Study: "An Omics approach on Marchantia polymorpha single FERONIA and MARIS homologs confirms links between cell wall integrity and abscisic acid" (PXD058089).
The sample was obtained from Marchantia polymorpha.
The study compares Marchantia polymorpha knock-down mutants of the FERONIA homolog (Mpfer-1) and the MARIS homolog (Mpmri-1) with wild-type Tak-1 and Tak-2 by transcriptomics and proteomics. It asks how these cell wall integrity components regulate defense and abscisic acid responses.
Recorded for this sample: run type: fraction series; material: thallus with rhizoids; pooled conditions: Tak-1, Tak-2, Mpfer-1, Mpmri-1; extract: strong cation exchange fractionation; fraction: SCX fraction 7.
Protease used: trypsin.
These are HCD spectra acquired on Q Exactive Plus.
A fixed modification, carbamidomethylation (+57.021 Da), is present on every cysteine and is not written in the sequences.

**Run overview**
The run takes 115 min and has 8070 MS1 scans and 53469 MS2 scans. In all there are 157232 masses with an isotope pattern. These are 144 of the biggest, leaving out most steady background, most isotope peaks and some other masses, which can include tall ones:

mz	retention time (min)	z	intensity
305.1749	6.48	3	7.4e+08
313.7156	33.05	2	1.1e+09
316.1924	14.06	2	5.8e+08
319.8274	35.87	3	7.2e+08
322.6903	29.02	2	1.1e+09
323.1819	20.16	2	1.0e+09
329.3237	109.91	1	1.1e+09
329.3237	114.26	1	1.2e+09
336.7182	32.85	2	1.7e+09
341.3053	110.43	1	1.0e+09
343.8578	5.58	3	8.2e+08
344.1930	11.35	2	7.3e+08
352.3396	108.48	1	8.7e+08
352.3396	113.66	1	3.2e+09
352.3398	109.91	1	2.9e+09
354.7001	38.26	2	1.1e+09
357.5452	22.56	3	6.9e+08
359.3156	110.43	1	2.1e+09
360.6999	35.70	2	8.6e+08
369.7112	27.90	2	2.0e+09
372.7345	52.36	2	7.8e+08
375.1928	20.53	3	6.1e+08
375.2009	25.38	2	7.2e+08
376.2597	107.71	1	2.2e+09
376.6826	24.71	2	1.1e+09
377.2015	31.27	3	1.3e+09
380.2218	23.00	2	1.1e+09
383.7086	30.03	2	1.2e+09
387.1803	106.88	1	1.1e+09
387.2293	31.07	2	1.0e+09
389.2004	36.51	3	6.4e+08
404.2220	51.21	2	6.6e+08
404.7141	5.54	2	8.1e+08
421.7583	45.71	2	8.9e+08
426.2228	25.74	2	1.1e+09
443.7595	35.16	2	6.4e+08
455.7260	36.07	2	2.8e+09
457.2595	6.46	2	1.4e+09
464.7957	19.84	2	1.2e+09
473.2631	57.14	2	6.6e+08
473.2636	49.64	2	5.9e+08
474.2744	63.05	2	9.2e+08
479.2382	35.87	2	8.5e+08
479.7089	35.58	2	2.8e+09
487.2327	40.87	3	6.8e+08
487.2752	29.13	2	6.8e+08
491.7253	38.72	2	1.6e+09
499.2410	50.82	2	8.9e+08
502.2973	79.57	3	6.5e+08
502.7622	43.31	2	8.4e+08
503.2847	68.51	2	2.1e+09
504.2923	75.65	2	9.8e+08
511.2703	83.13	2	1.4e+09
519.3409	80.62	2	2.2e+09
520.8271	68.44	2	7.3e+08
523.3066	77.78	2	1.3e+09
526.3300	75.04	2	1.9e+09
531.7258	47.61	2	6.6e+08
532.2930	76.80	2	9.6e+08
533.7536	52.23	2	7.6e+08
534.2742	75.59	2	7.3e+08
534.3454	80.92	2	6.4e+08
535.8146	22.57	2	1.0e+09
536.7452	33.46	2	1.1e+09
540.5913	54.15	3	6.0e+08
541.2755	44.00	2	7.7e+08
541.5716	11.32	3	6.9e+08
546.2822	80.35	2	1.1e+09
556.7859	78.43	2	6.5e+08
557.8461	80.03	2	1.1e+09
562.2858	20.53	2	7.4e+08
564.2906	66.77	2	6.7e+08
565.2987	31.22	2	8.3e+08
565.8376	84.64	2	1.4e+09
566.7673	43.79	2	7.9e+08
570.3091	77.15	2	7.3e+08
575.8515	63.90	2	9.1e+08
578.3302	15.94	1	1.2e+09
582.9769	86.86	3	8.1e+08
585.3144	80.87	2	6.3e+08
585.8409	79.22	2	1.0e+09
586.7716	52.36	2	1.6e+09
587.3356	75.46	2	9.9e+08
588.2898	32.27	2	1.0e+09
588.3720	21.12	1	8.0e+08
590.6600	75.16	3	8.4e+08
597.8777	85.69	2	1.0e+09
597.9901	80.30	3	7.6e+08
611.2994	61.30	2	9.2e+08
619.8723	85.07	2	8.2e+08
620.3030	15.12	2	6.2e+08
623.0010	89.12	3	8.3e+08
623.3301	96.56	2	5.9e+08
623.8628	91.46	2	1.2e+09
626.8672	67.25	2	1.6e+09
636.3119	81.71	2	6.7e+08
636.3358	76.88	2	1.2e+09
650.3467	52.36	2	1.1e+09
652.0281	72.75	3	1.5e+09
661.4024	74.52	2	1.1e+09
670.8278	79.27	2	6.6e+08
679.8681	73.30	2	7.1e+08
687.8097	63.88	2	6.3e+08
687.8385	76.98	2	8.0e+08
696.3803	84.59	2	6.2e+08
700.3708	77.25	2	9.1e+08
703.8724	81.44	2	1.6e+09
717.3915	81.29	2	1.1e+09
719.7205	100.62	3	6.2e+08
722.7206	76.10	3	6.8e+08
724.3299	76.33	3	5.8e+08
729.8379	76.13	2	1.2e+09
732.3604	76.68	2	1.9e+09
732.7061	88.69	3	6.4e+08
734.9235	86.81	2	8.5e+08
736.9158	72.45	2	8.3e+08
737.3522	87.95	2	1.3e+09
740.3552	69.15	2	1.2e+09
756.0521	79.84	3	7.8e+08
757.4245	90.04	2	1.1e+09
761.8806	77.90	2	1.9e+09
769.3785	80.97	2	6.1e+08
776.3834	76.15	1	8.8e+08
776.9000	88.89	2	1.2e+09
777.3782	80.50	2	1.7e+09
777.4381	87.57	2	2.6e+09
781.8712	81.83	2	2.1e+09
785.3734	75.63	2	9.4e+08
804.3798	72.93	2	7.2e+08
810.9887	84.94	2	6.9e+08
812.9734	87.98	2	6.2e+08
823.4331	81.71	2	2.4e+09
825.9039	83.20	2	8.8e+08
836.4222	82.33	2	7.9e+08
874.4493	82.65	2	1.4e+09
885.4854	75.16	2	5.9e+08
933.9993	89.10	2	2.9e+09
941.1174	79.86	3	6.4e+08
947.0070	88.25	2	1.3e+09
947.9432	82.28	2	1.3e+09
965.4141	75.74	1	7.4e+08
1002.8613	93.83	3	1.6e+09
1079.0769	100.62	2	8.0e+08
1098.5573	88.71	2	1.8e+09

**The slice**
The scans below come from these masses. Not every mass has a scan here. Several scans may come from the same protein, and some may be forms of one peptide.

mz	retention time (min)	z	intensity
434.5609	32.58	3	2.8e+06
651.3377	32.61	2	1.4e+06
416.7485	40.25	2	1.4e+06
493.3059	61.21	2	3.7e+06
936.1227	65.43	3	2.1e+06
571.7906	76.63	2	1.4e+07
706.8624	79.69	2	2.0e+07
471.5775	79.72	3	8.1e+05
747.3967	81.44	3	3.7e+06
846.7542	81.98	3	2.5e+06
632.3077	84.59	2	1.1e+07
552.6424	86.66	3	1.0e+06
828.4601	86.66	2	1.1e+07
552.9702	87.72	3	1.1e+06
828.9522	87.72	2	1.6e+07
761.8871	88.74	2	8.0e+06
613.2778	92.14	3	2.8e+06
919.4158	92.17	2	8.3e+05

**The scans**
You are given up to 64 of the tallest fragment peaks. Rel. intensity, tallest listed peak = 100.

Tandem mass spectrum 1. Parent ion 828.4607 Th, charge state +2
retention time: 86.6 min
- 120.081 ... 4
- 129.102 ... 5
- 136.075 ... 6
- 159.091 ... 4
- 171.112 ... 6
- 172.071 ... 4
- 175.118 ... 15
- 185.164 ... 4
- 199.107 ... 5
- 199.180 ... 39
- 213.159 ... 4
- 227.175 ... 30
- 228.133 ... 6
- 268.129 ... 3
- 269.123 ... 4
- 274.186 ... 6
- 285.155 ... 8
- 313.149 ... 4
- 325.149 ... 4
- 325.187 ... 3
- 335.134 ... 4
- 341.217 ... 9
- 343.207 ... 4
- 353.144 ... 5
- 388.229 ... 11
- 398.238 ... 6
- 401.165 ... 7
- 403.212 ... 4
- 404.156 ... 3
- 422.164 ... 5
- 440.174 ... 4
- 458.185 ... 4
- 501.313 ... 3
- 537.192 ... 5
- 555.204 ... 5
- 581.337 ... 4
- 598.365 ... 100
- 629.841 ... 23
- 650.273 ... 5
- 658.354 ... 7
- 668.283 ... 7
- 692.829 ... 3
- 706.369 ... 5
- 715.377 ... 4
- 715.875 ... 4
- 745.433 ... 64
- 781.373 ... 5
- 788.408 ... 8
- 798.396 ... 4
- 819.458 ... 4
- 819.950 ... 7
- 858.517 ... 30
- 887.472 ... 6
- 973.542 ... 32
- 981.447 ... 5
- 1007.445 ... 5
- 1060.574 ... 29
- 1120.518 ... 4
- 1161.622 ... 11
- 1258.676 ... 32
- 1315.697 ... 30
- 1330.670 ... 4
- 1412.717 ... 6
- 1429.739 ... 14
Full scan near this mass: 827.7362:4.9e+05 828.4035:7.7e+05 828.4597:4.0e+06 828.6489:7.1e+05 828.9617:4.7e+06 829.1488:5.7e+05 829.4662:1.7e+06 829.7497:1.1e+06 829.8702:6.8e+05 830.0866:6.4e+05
Peak annotations: 175.118 -> y1 +R | 274.186 -> y2 +V | 388.229 -> y3 +N | 501.313 -> y4 +I | 598.365 -> y5 +P | 745.433 -> y6 +F | 858.517 -> y7 +I | 973.542 -> y8 +D | 1060.574 -> y9 +S | 1161.622 -> y10 +T | 1258.676 -> y11 +P | 629.841 -> y11(2+) | 1315.697 -> y12 +G | 658.354 -> y12(2+) | 1429.739 -> y13 +N | 715.377 -> y13(2+) | 227.175 -> b2 +LL | 341.217 -> b3 +N | 398.238 -> b4 +G | 798.396 -> b8 | 581.337 -> y5-NH3 | 1412.717 -> y13-NH3 | 706.369 -> y13-H2O(2+) | 781.373 -> b8-NH3 | 199.180 -> a2 | 819.458 -> p-H2O(2+) | 819.950 -> p-NH3(2+) | 171.112 -> int. PT-CO | 172.071 -> int. NG | 199.107 -> int. PT | 228.133 -> int. LN | 269.123 -> int. NGP | 285.155 -> int. LNG | 325.187 -> int. PIN | 401.165 -> int. PTSD | 120.081 -> imm. F | 715.875 -> y13(2+) iso1
Likeliest peptide: LLNGPTSDIFPINVR [0.99]
Source protein: Uncharacterized protein (MARPO_0108s0018, A0A2R6WCU2)

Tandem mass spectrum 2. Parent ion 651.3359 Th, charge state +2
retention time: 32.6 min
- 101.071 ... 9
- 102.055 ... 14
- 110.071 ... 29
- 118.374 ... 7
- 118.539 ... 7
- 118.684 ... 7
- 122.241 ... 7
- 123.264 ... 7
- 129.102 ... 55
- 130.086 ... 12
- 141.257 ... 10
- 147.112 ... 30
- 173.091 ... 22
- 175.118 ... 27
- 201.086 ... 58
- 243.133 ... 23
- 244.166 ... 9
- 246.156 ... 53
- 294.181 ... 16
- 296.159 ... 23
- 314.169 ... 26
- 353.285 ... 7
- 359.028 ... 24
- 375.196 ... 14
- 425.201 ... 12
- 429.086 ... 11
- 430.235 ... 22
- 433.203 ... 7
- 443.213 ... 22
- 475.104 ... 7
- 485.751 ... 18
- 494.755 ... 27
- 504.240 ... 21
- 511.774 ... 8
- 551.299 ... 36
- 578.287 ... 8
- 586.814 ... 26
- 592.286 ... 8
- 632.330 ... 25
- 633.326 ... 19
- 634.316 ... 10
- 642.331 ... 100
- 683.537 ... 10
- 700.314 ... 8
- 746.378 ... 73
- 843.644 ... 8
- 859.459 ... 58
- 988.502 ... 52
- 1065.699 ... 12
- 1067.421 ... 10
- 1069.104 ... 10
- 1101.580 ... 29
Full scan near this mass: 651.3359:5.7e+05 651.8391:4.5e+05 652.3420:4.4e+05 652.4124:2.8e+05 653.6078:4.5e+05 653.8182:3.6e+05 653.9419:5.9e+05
Peak annotations: 175.118 -> y1 +R | 246.156 -> y2 +A | 375.196 -> y3 +E | 504.240 -> y4 +E | 632.330 -> y5 +K | 746.378 -> y6 +N | 859.459 -> y7 +L | 430.235 -> y7(2+) | 988.502 -> y8 +E | 494.755 -> y8(2+) | 1101.580 -> y9 +L | 551.299 -> y9(2+) | 586.814 -> y10(2+) +A | 201.086 -> b2 +EA | 314.169 -> b3 +L | 443.213 -> b4 +E | 485.751 -> y8-H2O(2+) | 296.159 -> b3-H2O | 425.201 -> b4-H2O | 102.055 -> a1 | 173.091 -> a2 | 642.331 -> p-H2O(2+) | 243.133 -> int. LE
Likeliest peptide: EALELNKEEAR [0.99]
Source protein: Uncharacterized protein (AXG93_1862s1080, A0A176W9B3)

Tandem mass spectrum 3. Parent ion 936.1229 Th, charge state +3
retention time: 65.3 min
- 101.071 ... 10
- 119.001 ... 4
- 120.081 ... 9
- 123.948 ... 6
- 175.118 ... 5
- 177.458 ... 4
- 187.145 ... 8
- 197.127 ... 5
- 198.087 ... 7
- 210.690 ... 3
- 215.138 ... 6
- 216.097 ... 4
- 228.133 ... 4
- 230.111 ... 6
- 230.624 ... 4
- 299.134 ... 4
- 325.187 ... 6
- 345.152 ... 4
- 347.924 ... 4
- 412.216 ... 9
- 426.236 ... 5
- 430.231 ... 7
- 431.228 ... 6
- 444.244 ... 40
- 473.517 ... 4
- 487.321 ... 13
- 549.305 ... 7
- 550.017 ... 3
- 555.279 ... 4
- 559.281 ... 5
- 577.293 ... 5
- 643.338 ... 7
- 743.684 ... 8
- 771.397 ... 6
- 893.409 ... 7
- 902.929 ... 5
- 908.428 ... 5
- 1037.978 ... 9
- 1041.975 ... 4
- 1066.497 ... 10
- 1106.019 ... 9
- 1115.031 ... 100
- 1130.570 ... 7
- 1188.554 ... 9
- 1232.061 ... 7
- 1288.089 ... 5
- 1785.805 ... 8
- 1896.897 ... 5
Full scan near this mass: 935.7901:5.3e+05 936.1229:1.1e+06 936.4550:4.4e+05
Peak annotations: 444.244 -> y4 | 643.338 -> y6 +AQ | 771.397 -> y7 +Q | 1130.570 -> y10 +PYV | 1037.978 -> y19(2+) | 1066.497 -> y20(2+) +G | 1115.031 -> y21(2+) +P | 1188.554 -> y22(2+) +F | 1232.061 -> y23(2+) +S | 215.138 -> b2 +LT | 430.231 -> b4 +QS | 577.293 -> b5 +F | 426.236 -> y4-H2O | 555.279 -> y5-NH3 | 1106.019 -> y21-H2O(2+) | 197.127 -> b2-H2O | 325.187 -> b3-H2O | 412.216 -> b4-H2O | 559.281 -> b5-H2O | 187.145 -> a2 | 198.087 -> int. QS-H2O | 216.097 -> int. QS | 228.133 -> int. VQ | 230.111 -> int. TQ | 101.071 -> imm. Q | 120.081 -> imm. F
Likeliest peptide: LTQSFPGPYGSQTHSSPYVQAQPEAK picked at isotope +1 [0.90]
Source protein: C2 domain-containing protein (AXG93_786s1260, A0A176WI79)

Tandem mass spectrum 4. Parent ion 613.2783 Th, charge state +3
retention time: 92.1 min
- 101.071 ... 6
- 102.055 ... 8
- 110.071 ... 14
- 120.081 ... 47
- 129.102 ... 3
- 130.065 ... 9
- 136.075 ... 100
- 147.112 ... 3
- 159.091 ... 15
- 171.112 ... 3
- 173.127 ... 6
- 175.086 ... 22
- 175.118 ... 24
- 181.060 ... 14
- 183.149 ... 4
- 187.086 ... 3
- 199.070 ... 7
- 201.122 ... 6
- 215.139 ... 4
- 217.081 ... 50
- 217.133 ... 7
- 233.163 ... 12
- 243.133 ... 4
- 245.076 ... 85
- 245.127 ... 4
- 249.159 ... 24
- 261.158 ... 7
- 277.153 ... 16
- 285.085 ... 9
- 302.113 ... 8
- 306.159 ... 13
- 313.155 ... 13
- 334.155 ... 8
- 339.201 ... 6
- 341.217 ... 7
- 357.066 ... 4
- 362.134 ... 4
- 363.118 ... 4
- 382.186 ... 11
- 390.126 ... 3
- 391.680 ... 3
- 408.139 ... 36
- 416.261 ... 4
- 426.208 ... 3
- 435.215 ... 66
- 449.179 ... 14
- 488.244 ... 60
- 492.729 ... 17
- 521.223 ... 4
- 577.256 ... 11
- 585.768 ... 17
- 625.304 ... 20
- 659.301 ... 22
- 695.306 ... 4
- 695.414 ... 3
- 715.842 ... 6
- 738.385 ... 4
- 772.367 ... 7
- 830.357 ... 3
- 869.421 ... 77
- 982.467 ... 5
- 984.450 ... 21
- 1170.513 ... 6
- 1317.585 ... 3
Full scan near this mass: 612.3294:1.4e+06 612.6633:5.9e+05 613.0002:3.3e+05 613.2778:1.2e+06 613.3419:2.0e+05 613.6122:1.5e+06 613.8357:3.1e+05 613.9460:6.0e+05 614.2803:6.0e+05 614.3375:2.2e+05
Peak annotations: 175.118 -> y1 +R | 488.244 -> y4 +PTD | 625.304 -> y5 +H | 313.155 -> y5(2+) | 772.367 -> y6 +F | 869.421 -> y7 +P | 435.215 -> y7(2+) | 984.450 -> y8 +D | 492.729 -> y8(2+) | 585.768 -> y9(2+) +W | 1317.585 -> y10 +F | 659.301 -> y10(2+) | 715.842 -> y11(2+) +L | 245.076 -> b2 +DE | 408.139 -> b3 +Y | 521.223 -> b4 +L | 426.208 -> y7-H2O(2+) | 577.256 -> y9-NH3(2+) | 390.126 -> b3-H2O | 217.081 -> a2 | 217.133 -> int. PF-CO | 233.163 -> int. LF-CO | 245.127 -> int. PF | 249.159 -> int. YL-CO | 261.158 -> int. LF | 277.153 -> int. YL | 302.113 -> int. WD | 306.159 -> int. FW-CO | 334.155 -> int. FW | 382.186 -> int. PFH | 449.179 -> int. FWD | 102.055 -> imm. E | 110.071 -> imm. H | 120.081 -> imm. F | 136.075 -> imm. Y | 159.091 -> imm. W
Likeliest peptide: DEYLFWDPFHPTDR [0.99]
Source protein: Uncharacterized protein (MARPO_0108s0018, A0A2R6WCU2)

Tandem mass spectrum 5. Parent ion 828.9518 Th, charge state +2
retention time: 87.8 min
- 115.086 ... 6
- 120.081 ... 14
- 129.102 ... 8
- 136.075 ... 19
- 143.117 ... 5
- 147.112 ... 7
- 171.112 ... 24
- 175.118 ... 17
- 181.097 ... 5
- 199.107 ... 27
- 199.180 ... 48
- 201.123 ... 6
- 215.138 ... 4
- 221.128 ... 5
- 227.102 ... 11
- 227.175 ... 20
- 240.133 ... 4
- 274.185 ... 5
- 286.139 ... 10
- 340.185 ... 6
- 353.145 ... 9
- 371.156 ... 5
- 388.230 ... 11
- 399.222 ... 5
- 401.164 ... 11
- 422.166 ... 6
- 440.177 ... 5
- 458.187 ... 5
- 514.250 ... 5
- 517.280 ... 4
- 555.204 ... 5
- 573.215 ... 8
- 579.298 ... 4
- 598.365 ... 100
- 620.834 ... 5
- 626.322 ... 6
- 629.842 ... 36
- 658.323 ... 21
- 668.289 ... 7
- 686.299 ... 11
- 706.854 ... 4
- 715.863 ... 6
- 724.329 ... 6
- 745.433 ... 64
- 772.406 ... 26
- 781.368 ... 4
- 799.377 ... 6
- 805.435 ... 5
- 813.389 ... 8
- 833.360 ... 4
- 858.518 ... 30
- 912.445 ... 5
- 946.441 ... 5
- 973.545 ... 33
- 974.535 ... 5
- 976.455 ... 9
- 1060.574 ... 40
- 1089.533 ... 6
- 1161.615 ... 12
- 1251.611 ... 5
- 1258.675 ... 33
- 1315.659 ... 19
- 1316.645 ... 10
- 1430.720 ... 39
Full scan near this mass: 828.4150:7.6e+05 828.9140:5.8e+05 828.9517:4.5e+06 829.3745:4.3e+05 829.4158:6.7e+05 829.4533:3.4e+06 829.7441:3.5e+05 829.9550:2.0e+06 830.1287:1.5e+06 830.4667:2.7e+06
Against scan 1, the neutral mass is about 0.98 Da heavier. Shared peaks include scan 1's y5, y6, y7, y8, y9, y10, y11 and y11(2+). Moved by the same mass, divided by the ion's charge: scan 1's b4 to 399.222, b8 to 799.377, y13 to 1430.720, y13(2+) to 715.863.
Peak annotations: 175.118 -> y1 +R | 274.185 -> y2 +V | 388.230 -> y3 +N | 598.365 -> y5 +PI | 745.433 -> y6 +F | 858.518 -> y7 +I | 973.545 -> y8 +D | 1060.574 -> y9 +S | 1161.615 -> y10 +T | 1258.675 -> y11 +P | 629.842 -> y11(2+) | 1430.720 -> y13 +N[Deamidated]G | 715.863 -> y13(2+) | 772.406 -> y14(2+) +L | 227.175 -> b2 +LL | 399.222 -> b4 +N[Deamidated]G | 799.377 -> b8 | 620.834 -> y11-H2O(2+) | 706.854 -> y13-H2O(2+) | 781.368 -> b8-H2O | 199.180 -> a2 | 171.112 -> int. PT-CO | 181.097 -> int. PT-H2O | 199.107 -> int. PT | 286.139 -> int. LN[Deamidated]G | 371.156 -> int. N[Deamidated]GPT | 401.164 -> int. PTSD | 514.250 -> int. PTSDI | 120.081 -> imm. F
Likeliest peptide: LLN[Deamidated]GPTSDIFPINVR [0.98]
Source protein: Uncharacterized protein (MARPO_0108s0018, A0A2R6WCU2)

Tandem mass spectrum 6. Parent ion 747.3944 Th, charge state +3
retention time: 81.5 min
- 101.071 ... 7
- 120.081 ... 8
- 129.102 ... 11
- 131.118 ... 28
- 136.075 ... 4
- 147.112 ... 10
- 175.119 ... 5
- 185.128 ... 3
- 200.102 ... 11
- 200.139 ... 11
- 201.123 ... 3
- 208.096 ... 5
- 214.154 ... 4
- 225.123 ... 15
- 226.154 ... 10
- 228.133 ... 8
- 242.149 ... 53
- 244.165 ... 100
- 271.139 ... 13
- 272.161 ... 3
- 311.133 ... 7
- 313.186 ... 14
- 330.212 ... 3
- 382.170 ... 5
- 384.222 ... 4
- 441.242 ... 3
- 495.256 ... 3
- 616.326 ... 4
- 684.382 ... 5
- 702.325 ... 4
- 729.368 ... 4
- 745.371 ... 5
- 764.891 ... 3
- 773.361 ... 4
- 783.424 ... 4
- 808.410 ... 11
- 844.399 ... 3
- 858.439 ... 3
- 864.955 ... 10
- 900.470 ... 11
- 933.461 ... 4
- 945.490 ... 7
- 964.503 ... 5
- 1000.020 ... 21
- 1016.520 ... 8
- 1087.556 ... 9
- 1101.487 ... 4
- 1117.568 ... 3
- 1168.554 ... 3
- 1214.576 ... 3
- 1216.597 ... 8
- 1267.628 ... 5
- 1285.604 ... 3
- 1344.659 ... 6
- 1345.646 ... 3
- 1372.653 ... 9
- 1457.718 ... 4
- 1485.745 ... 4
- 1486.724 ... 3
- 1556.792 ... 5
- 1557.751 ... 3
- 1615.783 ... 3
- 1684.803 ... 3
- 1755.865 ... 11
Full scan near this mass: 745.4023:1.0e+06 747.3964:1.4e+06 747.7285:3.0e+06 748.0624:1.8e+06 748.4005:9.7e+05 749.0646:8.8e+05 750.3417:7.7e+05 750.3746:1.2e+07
Peak annotations: 147.112 -> y1 +K | 244.165 -> y2 +P | 616.326 -> y5 +KED | 745.371 -> y6 +E | 945.490 -> y8 +SI | 1016.520 -> y9 +A | 1087.556 -> y10 +A | 1216.597 -> y11 +E | 1344.659 -> y12 +Q | 729.368 -> y13(2+) +L | 764.891 -> y14(2+) +A | 808.410 -> y15(2+) +S | 864.955 -> y16(2+) +L | 900.470 -> y17(2+) +A | 964.503 -> y18(2+) +Q | 1000.020 -> y19(2+) +A | 242.149 -> b2 +LQ | 313.186 -> b3 +A | 441.242 -> b4 +Q | 783.424 -> b8 | 129.102 -> y1-H2O | 226.154 -> y2-H2O | 225.123 -> b2-NH3 | 495.256 -> b5-NH3 | 214.154 -> a2 | 185.128 -> int. AL | 200.102 -> int. QA | 201.123 -> int. LS | 271.139 -> int. AQA | 272.161 -> int. ALS | 384.222 -> int. AQAL | 101.071 -> imm. Q
Likeliest peptide: LQAQALSALQEAASIEKEDPK [0.99]
Source protein: Uncharacterized protein (AXG93_1862s1080, A0A176W9B3)

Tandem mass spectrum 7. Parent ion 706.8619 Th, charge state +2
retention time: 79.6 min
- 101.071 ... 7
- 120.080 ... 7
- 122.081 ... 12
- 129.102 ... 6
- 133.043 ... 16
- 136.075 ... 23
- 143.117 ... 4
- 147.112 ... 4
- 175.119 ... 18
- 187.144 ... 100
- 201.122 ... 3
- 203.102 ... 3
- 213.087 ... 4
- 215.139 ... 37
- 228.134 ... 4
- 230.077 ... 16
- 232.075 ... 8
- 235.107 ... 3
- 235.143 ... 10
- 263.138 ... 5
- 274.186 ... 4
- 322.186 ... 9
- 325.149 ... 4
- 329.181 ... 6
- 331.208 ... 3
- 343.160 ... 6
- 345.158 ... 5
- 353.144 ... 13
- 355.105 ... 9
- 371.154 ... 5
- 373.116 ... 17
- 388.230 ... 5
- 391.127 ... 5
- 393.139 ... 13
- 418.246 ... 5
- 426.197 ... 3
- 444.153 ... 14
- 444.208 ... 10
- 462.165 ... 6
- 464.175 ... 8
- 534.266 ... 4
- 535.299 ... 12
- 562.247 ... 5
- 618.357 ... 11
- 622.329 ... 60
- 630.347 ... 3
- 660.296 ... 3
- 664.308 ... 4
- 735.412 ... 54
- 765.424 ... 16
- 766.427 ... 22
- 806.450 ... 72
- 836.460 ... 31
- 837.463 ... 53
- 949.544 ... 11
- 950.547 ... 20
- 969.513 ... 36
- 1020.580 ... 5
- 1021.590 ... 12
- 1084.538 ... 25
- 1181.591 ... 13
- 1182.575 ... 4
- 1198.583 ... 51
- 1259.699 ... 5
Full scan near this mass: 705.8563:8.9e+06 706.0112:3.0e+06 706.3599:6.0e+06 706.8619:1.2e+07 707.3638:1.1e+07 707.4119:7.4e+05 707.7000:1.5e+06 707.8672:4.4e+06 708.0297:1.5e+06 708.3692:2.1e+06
Peak annotations: 175.119 -> y1 +R | 274.186 -> y2 +V | 388.230 -> y3 +N | 535.299 -> y4 +F | 622.329 -> y5 +S | 735.412 -> y6 +I | 806.450 -> y7 +A | 969.513 -> y8 +Y | 1084.538 -> y9 +D | 1198.583 -> y10 +N | 215.139 -> b2 +TL | 329.181 -> b3 +N | 444.208 -> b4 +D | 426.197 -> b4-H2O | 660.296 -> b6-H2O | 187.144 -> a2 | 201.122 -> int. IS | 228.134 -> int. LN | 230.077 -> int. ND | 235.107 -> int. YA | 343.160 -> int. LND | 393.139 -> int. NDY | 464.175 -> int. NDYA | 120.080 -> imm. F | 136.075 -> imm. Y
Likeliest peptide: TLNDYAISFNVR [0.99]
Source protein: Uncharacterized protein (MARPO_0108s0018, A0A2R6WCU2)

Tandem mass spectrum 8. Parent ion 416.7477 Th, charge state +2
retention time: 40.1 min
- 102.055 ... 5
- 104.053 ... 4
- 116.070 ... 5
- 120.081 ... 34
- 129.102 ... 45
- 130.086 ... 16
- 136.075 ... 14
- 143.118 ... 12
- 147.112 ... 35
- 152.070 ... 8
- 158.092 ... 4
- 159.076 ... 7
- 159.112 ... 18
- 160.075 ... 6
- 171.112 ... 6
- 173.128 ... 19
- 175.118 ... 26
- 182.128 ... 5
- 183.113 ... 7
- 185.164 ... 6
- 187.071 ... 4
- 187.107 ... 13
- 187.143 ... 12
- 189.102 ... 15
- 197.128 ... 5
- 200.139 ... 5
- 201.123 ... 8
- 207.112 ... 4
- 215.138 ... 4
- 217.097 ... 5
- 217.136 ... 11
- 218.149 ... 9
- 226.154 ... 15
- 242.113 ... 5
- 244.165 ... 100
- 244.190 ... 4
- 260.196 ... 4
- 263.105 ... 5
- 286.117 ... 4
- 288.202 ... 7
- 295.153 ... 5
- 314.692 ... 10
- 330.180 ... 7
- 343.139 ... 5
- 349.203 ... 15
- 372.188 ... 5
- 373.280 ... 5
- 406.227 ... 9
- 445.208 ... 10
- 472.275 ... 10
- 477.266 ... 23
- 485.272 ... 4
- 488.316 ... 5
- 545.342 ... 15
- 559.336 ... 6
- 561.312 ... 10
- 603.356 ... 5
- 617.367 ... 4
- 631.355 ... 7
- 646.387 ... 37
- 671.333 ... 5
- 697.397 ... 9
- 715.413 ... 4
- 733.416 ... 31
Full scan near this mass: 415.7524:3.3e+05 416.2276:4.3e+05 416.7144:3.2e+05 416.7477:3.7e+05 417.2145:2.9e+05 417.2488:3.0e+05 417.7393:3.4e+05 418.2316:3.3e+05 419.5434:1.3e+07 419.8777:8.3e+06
Peak annotations: 175.118 -> y1 +R | 288.202 -> y2 +L | 488.316 -> y4 +SL | 545.342 -> y5 +G | 646.387 -> y6 +T | 733.416 -> y7 +S | 187.107 -> b2 +VS | 158.092 -> y1-NH3 | 314.692 -> y6-H2O(2+) | 715.413 -> y7-H2O | 159.112 -> a2
Likeliest peptide: VSTGSLLR [0.99]
Source protein: Uncharacterized protein (AXG93_1862s1080, A0A176W9B3)

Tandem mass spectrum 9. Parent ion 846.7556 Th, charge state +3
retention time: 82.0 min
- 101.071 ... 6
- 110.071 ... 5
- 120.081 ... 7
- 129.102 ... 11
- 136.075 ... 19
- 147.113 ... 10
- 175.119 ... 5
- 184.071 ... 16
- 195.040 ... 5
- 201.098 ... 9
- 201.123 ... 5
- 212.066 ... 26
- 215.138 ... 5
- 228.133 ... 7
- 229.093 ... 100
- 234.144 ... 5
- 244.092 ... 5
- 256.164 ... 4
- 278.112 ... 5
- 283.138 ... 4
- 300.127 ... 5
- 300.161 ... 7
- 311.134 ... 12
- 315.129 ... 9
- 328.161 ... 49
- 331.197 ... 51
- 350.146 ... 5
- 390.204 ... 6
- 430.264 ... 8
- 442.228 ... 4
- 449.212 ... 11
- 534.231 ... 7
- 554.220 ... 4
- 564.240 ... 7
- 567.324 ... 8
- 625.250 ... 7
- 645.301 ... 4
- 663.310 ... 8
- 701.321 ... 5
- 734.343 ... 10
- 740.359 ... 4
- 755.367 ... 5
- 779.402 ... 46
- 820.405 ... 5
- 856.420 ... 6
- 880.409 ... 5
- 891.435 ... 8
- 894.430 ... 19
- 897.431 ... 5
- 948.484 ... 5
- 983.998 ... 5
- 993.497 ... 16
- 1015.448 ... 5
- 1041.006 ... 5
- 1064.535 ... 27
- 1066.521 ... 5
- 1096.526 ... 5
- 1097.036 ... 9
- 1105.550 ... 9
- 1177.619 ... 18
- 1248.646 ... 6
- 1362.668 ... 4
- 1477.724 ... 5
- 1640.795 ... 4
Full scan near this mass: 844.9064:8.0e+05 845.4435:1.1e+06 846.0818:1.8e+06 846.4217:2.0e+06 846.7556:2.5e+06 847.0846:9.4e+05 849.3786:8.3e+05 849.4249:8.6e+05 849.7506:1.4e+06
Peak annotations: 147.113 -> y1 +K | 234.144 -> y2 +S | 331.197 -> y3 +P | 430.264 -> y4 +V | 567.324 -> y5 +H | 779.402 -> y7 +PD | 390.204 -> y7(2+) | 894.430 -> y8 +D | 993.497 -> y9 +V | 1064.535 -> y10 +A | 1177.619 -> y11 +L | 1248.646 -> y12 +A | 820.405 -> y15(2+) +YNN | 891.435 -> y17(2+) +AA | 1041.006 -> y20(2+) +DAL | 229.093 -> b2 +NN | 328.161 -> b3 +V | 755.367 -> b7 | 897.431 -> b9 +AA | 129.102 -> y1-H2O | 1096.526 -> y21-NH3(2+) | 212.066 -> b2-NH3 | 311.134 -> b3-NH3 | 554.220 -> b5-NH3 | 625.250 -> b6-NH3 | 880.409 -> b9-NH3 | 201.098 -> a2 | 228.133 -> int. VQ | 244.092 -> int. QD | 256.164 -> int. ALA | 278.112 -> int. YN | 300.127 -> int. NNA | 315.129 -> int. QDA | 350.146 -> int. PDH | 449.212 -> int. PDHV | 101.071 -> imm. Q | 110.071 -> imm. H | 136.075 -> imm. Y | 1097.036 -> y21-NH3(2+) iso1
Likeliest peptide: NNVQDALAAYNNALAVDPDHVPSK picked at isotope +2 [0.75] / NNVQDALAAYN[Deamidated]NALAVDPDHVPSK picked at isotope +1 [0.10] / NNVQDALAAYNN[Deamidated]ALAVDPDHVPSK picked at isotope +1 [0.10]
Source protein: Uncharacterized protein (AXG93_1862s1080, A0A176W9B3)

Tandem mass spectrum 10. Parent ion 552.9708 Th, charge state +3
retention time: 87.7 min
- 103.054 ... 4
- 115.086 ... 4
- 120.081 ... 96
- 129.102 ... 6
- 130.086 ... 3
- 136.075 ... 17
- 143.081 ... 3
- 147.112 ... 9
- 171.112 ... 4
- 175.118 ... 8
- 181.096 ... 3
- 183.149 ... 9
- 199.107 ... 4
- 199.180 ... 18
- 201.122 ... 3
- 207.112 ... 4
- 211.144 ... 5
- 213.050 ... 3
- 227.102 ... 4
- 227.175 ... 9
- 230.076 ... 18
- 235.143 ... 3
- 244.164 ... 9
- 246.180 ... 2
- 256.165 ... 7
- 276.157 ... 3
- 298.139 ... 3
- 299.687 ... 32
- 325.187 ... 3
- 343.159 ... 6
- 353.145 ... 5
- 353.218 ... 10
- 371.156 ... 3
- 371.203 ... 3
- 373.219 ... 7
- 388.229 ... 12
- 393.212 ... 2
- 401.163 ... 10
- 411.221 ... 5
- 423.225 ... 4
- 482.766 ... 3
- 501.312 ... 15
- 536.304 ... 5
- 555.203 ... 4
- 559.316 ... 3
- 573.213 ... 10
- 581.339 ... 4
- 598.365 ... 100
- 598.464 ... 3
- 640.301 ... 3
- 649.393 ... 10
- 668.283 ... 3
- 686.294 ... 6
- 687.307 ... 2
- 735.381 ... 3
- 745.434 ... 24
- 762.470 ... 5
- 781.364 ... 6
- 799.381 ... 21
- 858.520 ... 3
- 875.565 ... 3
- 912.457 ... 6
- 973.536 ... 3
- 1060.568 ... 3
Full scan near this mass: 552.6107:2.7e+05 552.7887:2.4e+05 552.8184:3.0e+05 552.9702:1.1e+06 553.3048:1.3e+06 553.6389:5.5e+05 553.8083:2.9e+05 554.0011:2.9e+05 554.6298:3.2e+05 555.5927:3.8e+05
Same neutral mass as scan 5, at another charge and at about the same time. Shared peaks include that scan's b8, y1, y3, y5, y6, y7, y8 and y9.
Peak annotations: 175.118 -> y1 +R | 388.229 -> y3 +NV | 501.312 -> y4 +I | 598.365 -> y5 +P | 299.687 -> y5(2+) | 745.434 -> y6 +F | 373.219 -> y6(2+) | 858.520 -> y7 +I | 973.536 -> y8 +D | 1060.568 -> y9 +S | 227.175 -> b2 +LL | 799.381 -> b8 | 912.457 -> b9 +I | 371.203 -> y3-NH3 | 581.339 -> y5-NH3 | 781.364 -> b8-H2O | 199.180 -> a2 | 171.112 -> int. PT-CO | 181.096 -> int. PT-H2O | 183.149 -> int. PI-CO | 199.107 -> int. PT | 211.144 -> int. PI | 325.187 -> int. PIN | 343.159 -> int. GPTS | 371.156 -> int. N[Deamidated]GPT | 401.163 -> int. PTSD | 120.081 -> imm. F
Likeliest peptide: LLN[Deamidated]GPTSDIFPINVR [0.90]
Source protein: Uncharacterized protein (MARPO_0108s0018, A0A2R6WCU2)

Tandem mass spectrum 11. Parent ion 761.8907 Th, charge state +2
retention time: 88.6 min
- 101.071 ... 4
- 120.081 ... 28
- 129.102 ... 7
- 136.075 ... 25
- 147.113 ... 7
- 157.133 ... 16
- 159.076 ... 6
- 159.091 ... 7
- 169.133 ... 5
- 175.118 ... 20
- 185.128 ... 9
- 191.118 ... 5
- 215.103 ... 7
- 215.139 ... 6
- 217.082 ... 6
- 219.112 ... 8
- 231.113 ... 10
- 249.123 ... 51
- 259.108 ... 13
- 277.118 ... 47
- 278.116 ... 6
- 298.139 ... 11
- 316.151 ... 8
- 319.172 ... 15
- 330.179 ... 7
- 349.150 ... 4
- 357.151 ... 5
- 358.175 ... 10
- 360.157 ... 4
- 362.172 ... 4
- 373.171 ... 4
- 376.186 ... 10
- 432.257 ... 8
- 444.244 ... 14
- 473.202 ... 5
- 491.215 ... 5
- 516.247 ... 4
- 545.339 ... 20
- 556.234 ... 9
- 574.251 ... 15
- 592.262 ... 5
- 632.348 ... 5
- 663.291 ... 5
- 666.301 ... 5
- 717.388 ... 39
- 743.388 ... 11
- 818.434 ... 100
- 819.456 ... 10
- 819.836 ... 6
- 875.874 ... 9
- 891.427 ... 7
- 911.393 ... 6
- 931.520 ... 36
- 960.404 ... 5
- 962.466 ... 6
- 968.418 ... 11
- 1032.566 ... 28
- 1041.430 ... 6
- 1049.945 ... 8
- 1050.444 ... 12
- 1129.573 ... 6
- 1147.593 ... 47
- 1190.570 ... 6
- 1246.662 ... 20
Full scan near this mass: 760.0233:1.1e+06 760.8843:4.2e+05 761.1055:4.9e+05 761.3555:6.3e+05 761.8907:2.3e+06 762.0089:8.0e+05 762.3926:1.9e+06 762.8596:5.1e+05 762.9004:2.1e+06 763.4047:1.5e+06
Peak annotations: 175.118 -> y1 +R | 319.172 -> y3 +GS | 432.257 -> y4 +L | 545.339 -> y5 +L | 717.388 -> y7 +GD | 818.434 -> y8 +T | 931.520 -> y9 +I | 1032.566 -> y10 +T | 1147.593 -> y11 +D | 1246.662 -> y12 +V | 277.118 -> b2 +EF | 376.186 -> b3 +V | 491.215 -> b4 +D | 592.262 -> b5 +T | 1129.573 -> y11-H2O | 259.108 -> b2-H2O | 358.175 -> b3-H2O | 473.202 -> b4-H2O | 574.251 -> b5-H2O | 249.123 -> a2 | 159.076 -> int. TG | 215.103 -> int. VD | 215.139 -> int. TI | 217.082 -> int. DT | 298.139 -> int. VDT-H2O | 316.151 -> int. VDT | 362.172 -> int. FVD | 120.081 -> imm. F
Likeliest peptide: EFVDTITGDLLGSR [0.99]
Source protein: Putative GTP diphosphokinase RSH1, chloroplastic (AXG93_333s1180, A0A176VS56)

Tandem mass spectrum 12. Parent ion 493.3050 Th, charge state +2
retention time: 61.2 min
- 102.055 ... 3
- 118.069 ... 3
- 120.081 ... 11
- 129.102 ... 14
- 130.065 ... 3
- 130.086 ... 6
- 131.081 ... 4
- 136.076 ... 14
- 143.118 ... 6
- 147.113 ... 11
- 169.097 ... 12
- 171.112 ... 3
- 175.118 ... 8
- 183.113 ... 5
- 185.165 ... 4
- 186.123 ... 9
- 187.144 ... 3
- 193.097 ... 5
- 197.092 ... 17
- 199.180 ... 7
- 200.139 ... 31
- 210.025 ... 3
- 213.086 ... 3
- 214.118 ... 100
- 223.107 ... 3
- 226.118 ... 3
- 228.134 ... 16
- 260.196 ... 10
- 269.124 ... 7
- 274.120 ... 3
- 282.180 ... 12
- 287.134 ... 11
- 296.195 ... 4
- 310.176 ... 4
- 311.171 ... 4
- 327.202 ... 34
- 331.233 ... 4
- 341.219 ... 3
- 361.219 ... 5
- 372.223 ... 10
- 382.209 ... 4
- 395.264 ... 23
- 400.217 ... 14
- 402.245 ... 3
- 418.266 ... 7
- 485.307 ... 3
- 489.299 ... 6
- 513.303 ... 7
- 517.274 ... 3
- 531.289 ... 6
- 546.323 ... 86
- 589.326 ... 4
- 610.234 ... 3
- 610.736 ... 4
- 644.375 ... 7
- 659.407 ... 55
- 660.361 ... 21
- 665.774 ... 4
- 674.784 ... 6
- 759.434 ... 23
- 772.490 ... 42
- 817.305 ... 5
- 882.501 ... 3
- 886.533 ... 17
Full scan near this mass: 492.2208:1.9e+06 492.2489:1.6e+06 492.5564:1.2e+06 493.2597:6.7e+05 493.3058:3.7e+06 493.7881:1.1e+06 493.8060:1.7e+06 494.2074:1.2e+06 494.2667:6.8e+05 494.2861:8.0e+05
Peak annotations: 147.113 -> y1 +K | 260.196 -> y2 +I | 331.233 -> y3 +A | 418.266 -> y4 +S | 489.299 -> y5 +A | 546.323 -> y6 +G | 659.407 -> y7 +I | 772.490 -> y8 +L | 886.533 -> y9 +N | 214.118 -> b2 +VN | 327.202 -> b3 +L | 129.102 -> y1-H2O | 130.086 -> y1-NH3 | 197.092 -> b2-NH3 | 310.176 -> b3-NH3 | 186.123 -> a2 | 143.118 -> int. IG-CO | 171.112 -> int. IG | 287.134 -> int. GASA | 341.219 -> int. NLI
Likeliest peptide: VNLIGASAIK [0.99]
Source protein: C2 domain-containing protein (AXG93_786s1260, A0A176WI79)
Likely co-fragmented peptide: NLVALDVSR [z=2] - 175.118 -> y1 | 228.134 -> b2 | 361.219 -> y3 | 589.326 -> y5 | 660.361 -> y6 | 759.434 -> y7

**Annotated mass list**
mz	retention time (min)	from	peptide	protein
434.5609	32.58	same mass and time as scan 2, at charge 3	EALELNKEEAR	Uncharacterized protein (A0A176W9B3)
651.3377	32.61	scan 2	EALELNKEEAR	Uncharacterized protein (A0A176W9B3)
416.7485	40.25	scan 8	VSTGSLLR	Uncharacterized protein (A0A176W9B3)
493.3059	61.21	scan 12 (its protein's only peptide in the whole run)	VNLIGASAIK	C2 domain-containing protein (A0A176WI79) (rests on one peptide)
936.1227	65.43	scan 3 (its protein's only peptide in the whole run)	LTQSFPGPYGSQTHSSPYVQAQPEAK picked at isotope +1	C2 domain-containing protein (A0A176WI79) (rests on one peptide)
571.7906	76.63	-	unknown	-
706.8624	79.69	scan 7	TLNDYAISFNVR	Uncharacterized protein (A0A2R6WCU2)
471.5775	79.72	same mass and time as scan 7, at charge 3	TLNDYAISFNVR	Uncharacterized protein (A0A2R6WCU2)
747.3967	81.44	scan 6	LQAQALSALQEAASIEKEDPK	Uncharacterized protein (A0A176W9B3)
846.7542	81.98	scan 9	NNVQDALAAYNNALAVDPDHVPSK picked at isotope +2 (uncertain)	Uncharacterized protein (A0A176W9B3)
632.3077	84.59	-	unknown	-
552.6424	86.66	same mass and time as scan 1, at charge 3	LLNGPTSDIFPINVR	Uncharacterized protein (A0A2R6WCU2)
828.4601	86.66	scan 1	LLNGPTSDIFPINVR	Uncharacterized protein (A0A2R6WCU2)
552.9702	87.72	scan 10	LLN[Deamidated]GPTSDIFPINVR	Uncharacterized protein (A0A2R6WCU2)
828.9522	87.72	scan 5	LLN[Deamidated]GPTSDIFPINVR	Uncharacterized protein (A0A2R6WCU2)
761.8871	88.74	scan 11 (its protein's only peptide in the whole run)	EFVDTITGDLLGSR	Putative GTP diphosphokinase RSH1, chloroplastic (A0A176VS56) (rests on one peptide)
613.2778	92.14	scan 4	DEYLFWDPFHPTDR	Uncharacterized protein (A0A2R6WCU2)
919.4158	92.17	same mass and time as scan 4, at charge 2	DEYLFWDPFHPTDR	Uncharacterized protein (A0A2R6WCU2)

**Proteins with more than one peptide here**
- Scans 1, 4, 5, 7 and 10: 3 peptides of Uncharacterized protein (MARPO_0108s0018, A0A2R6WCU2). These scans cover residues 267-278, 346-359 and 368-382 of its 387 residues.
- Scans 2, 6, 8 and 9: 4 peptides of Uncharacterized protein (AXG93_1862s1080, A0A176W9B3). These scans cover residues 59-69, 420-440 and 611-642 of its 746 residues.
- Scans 3 and 12: 2 peptides of C2 domain-containing protein (AXG93_786s1260, A0A176WI79). These scans cover residues 8-17 and 128-153 of its 184 residues.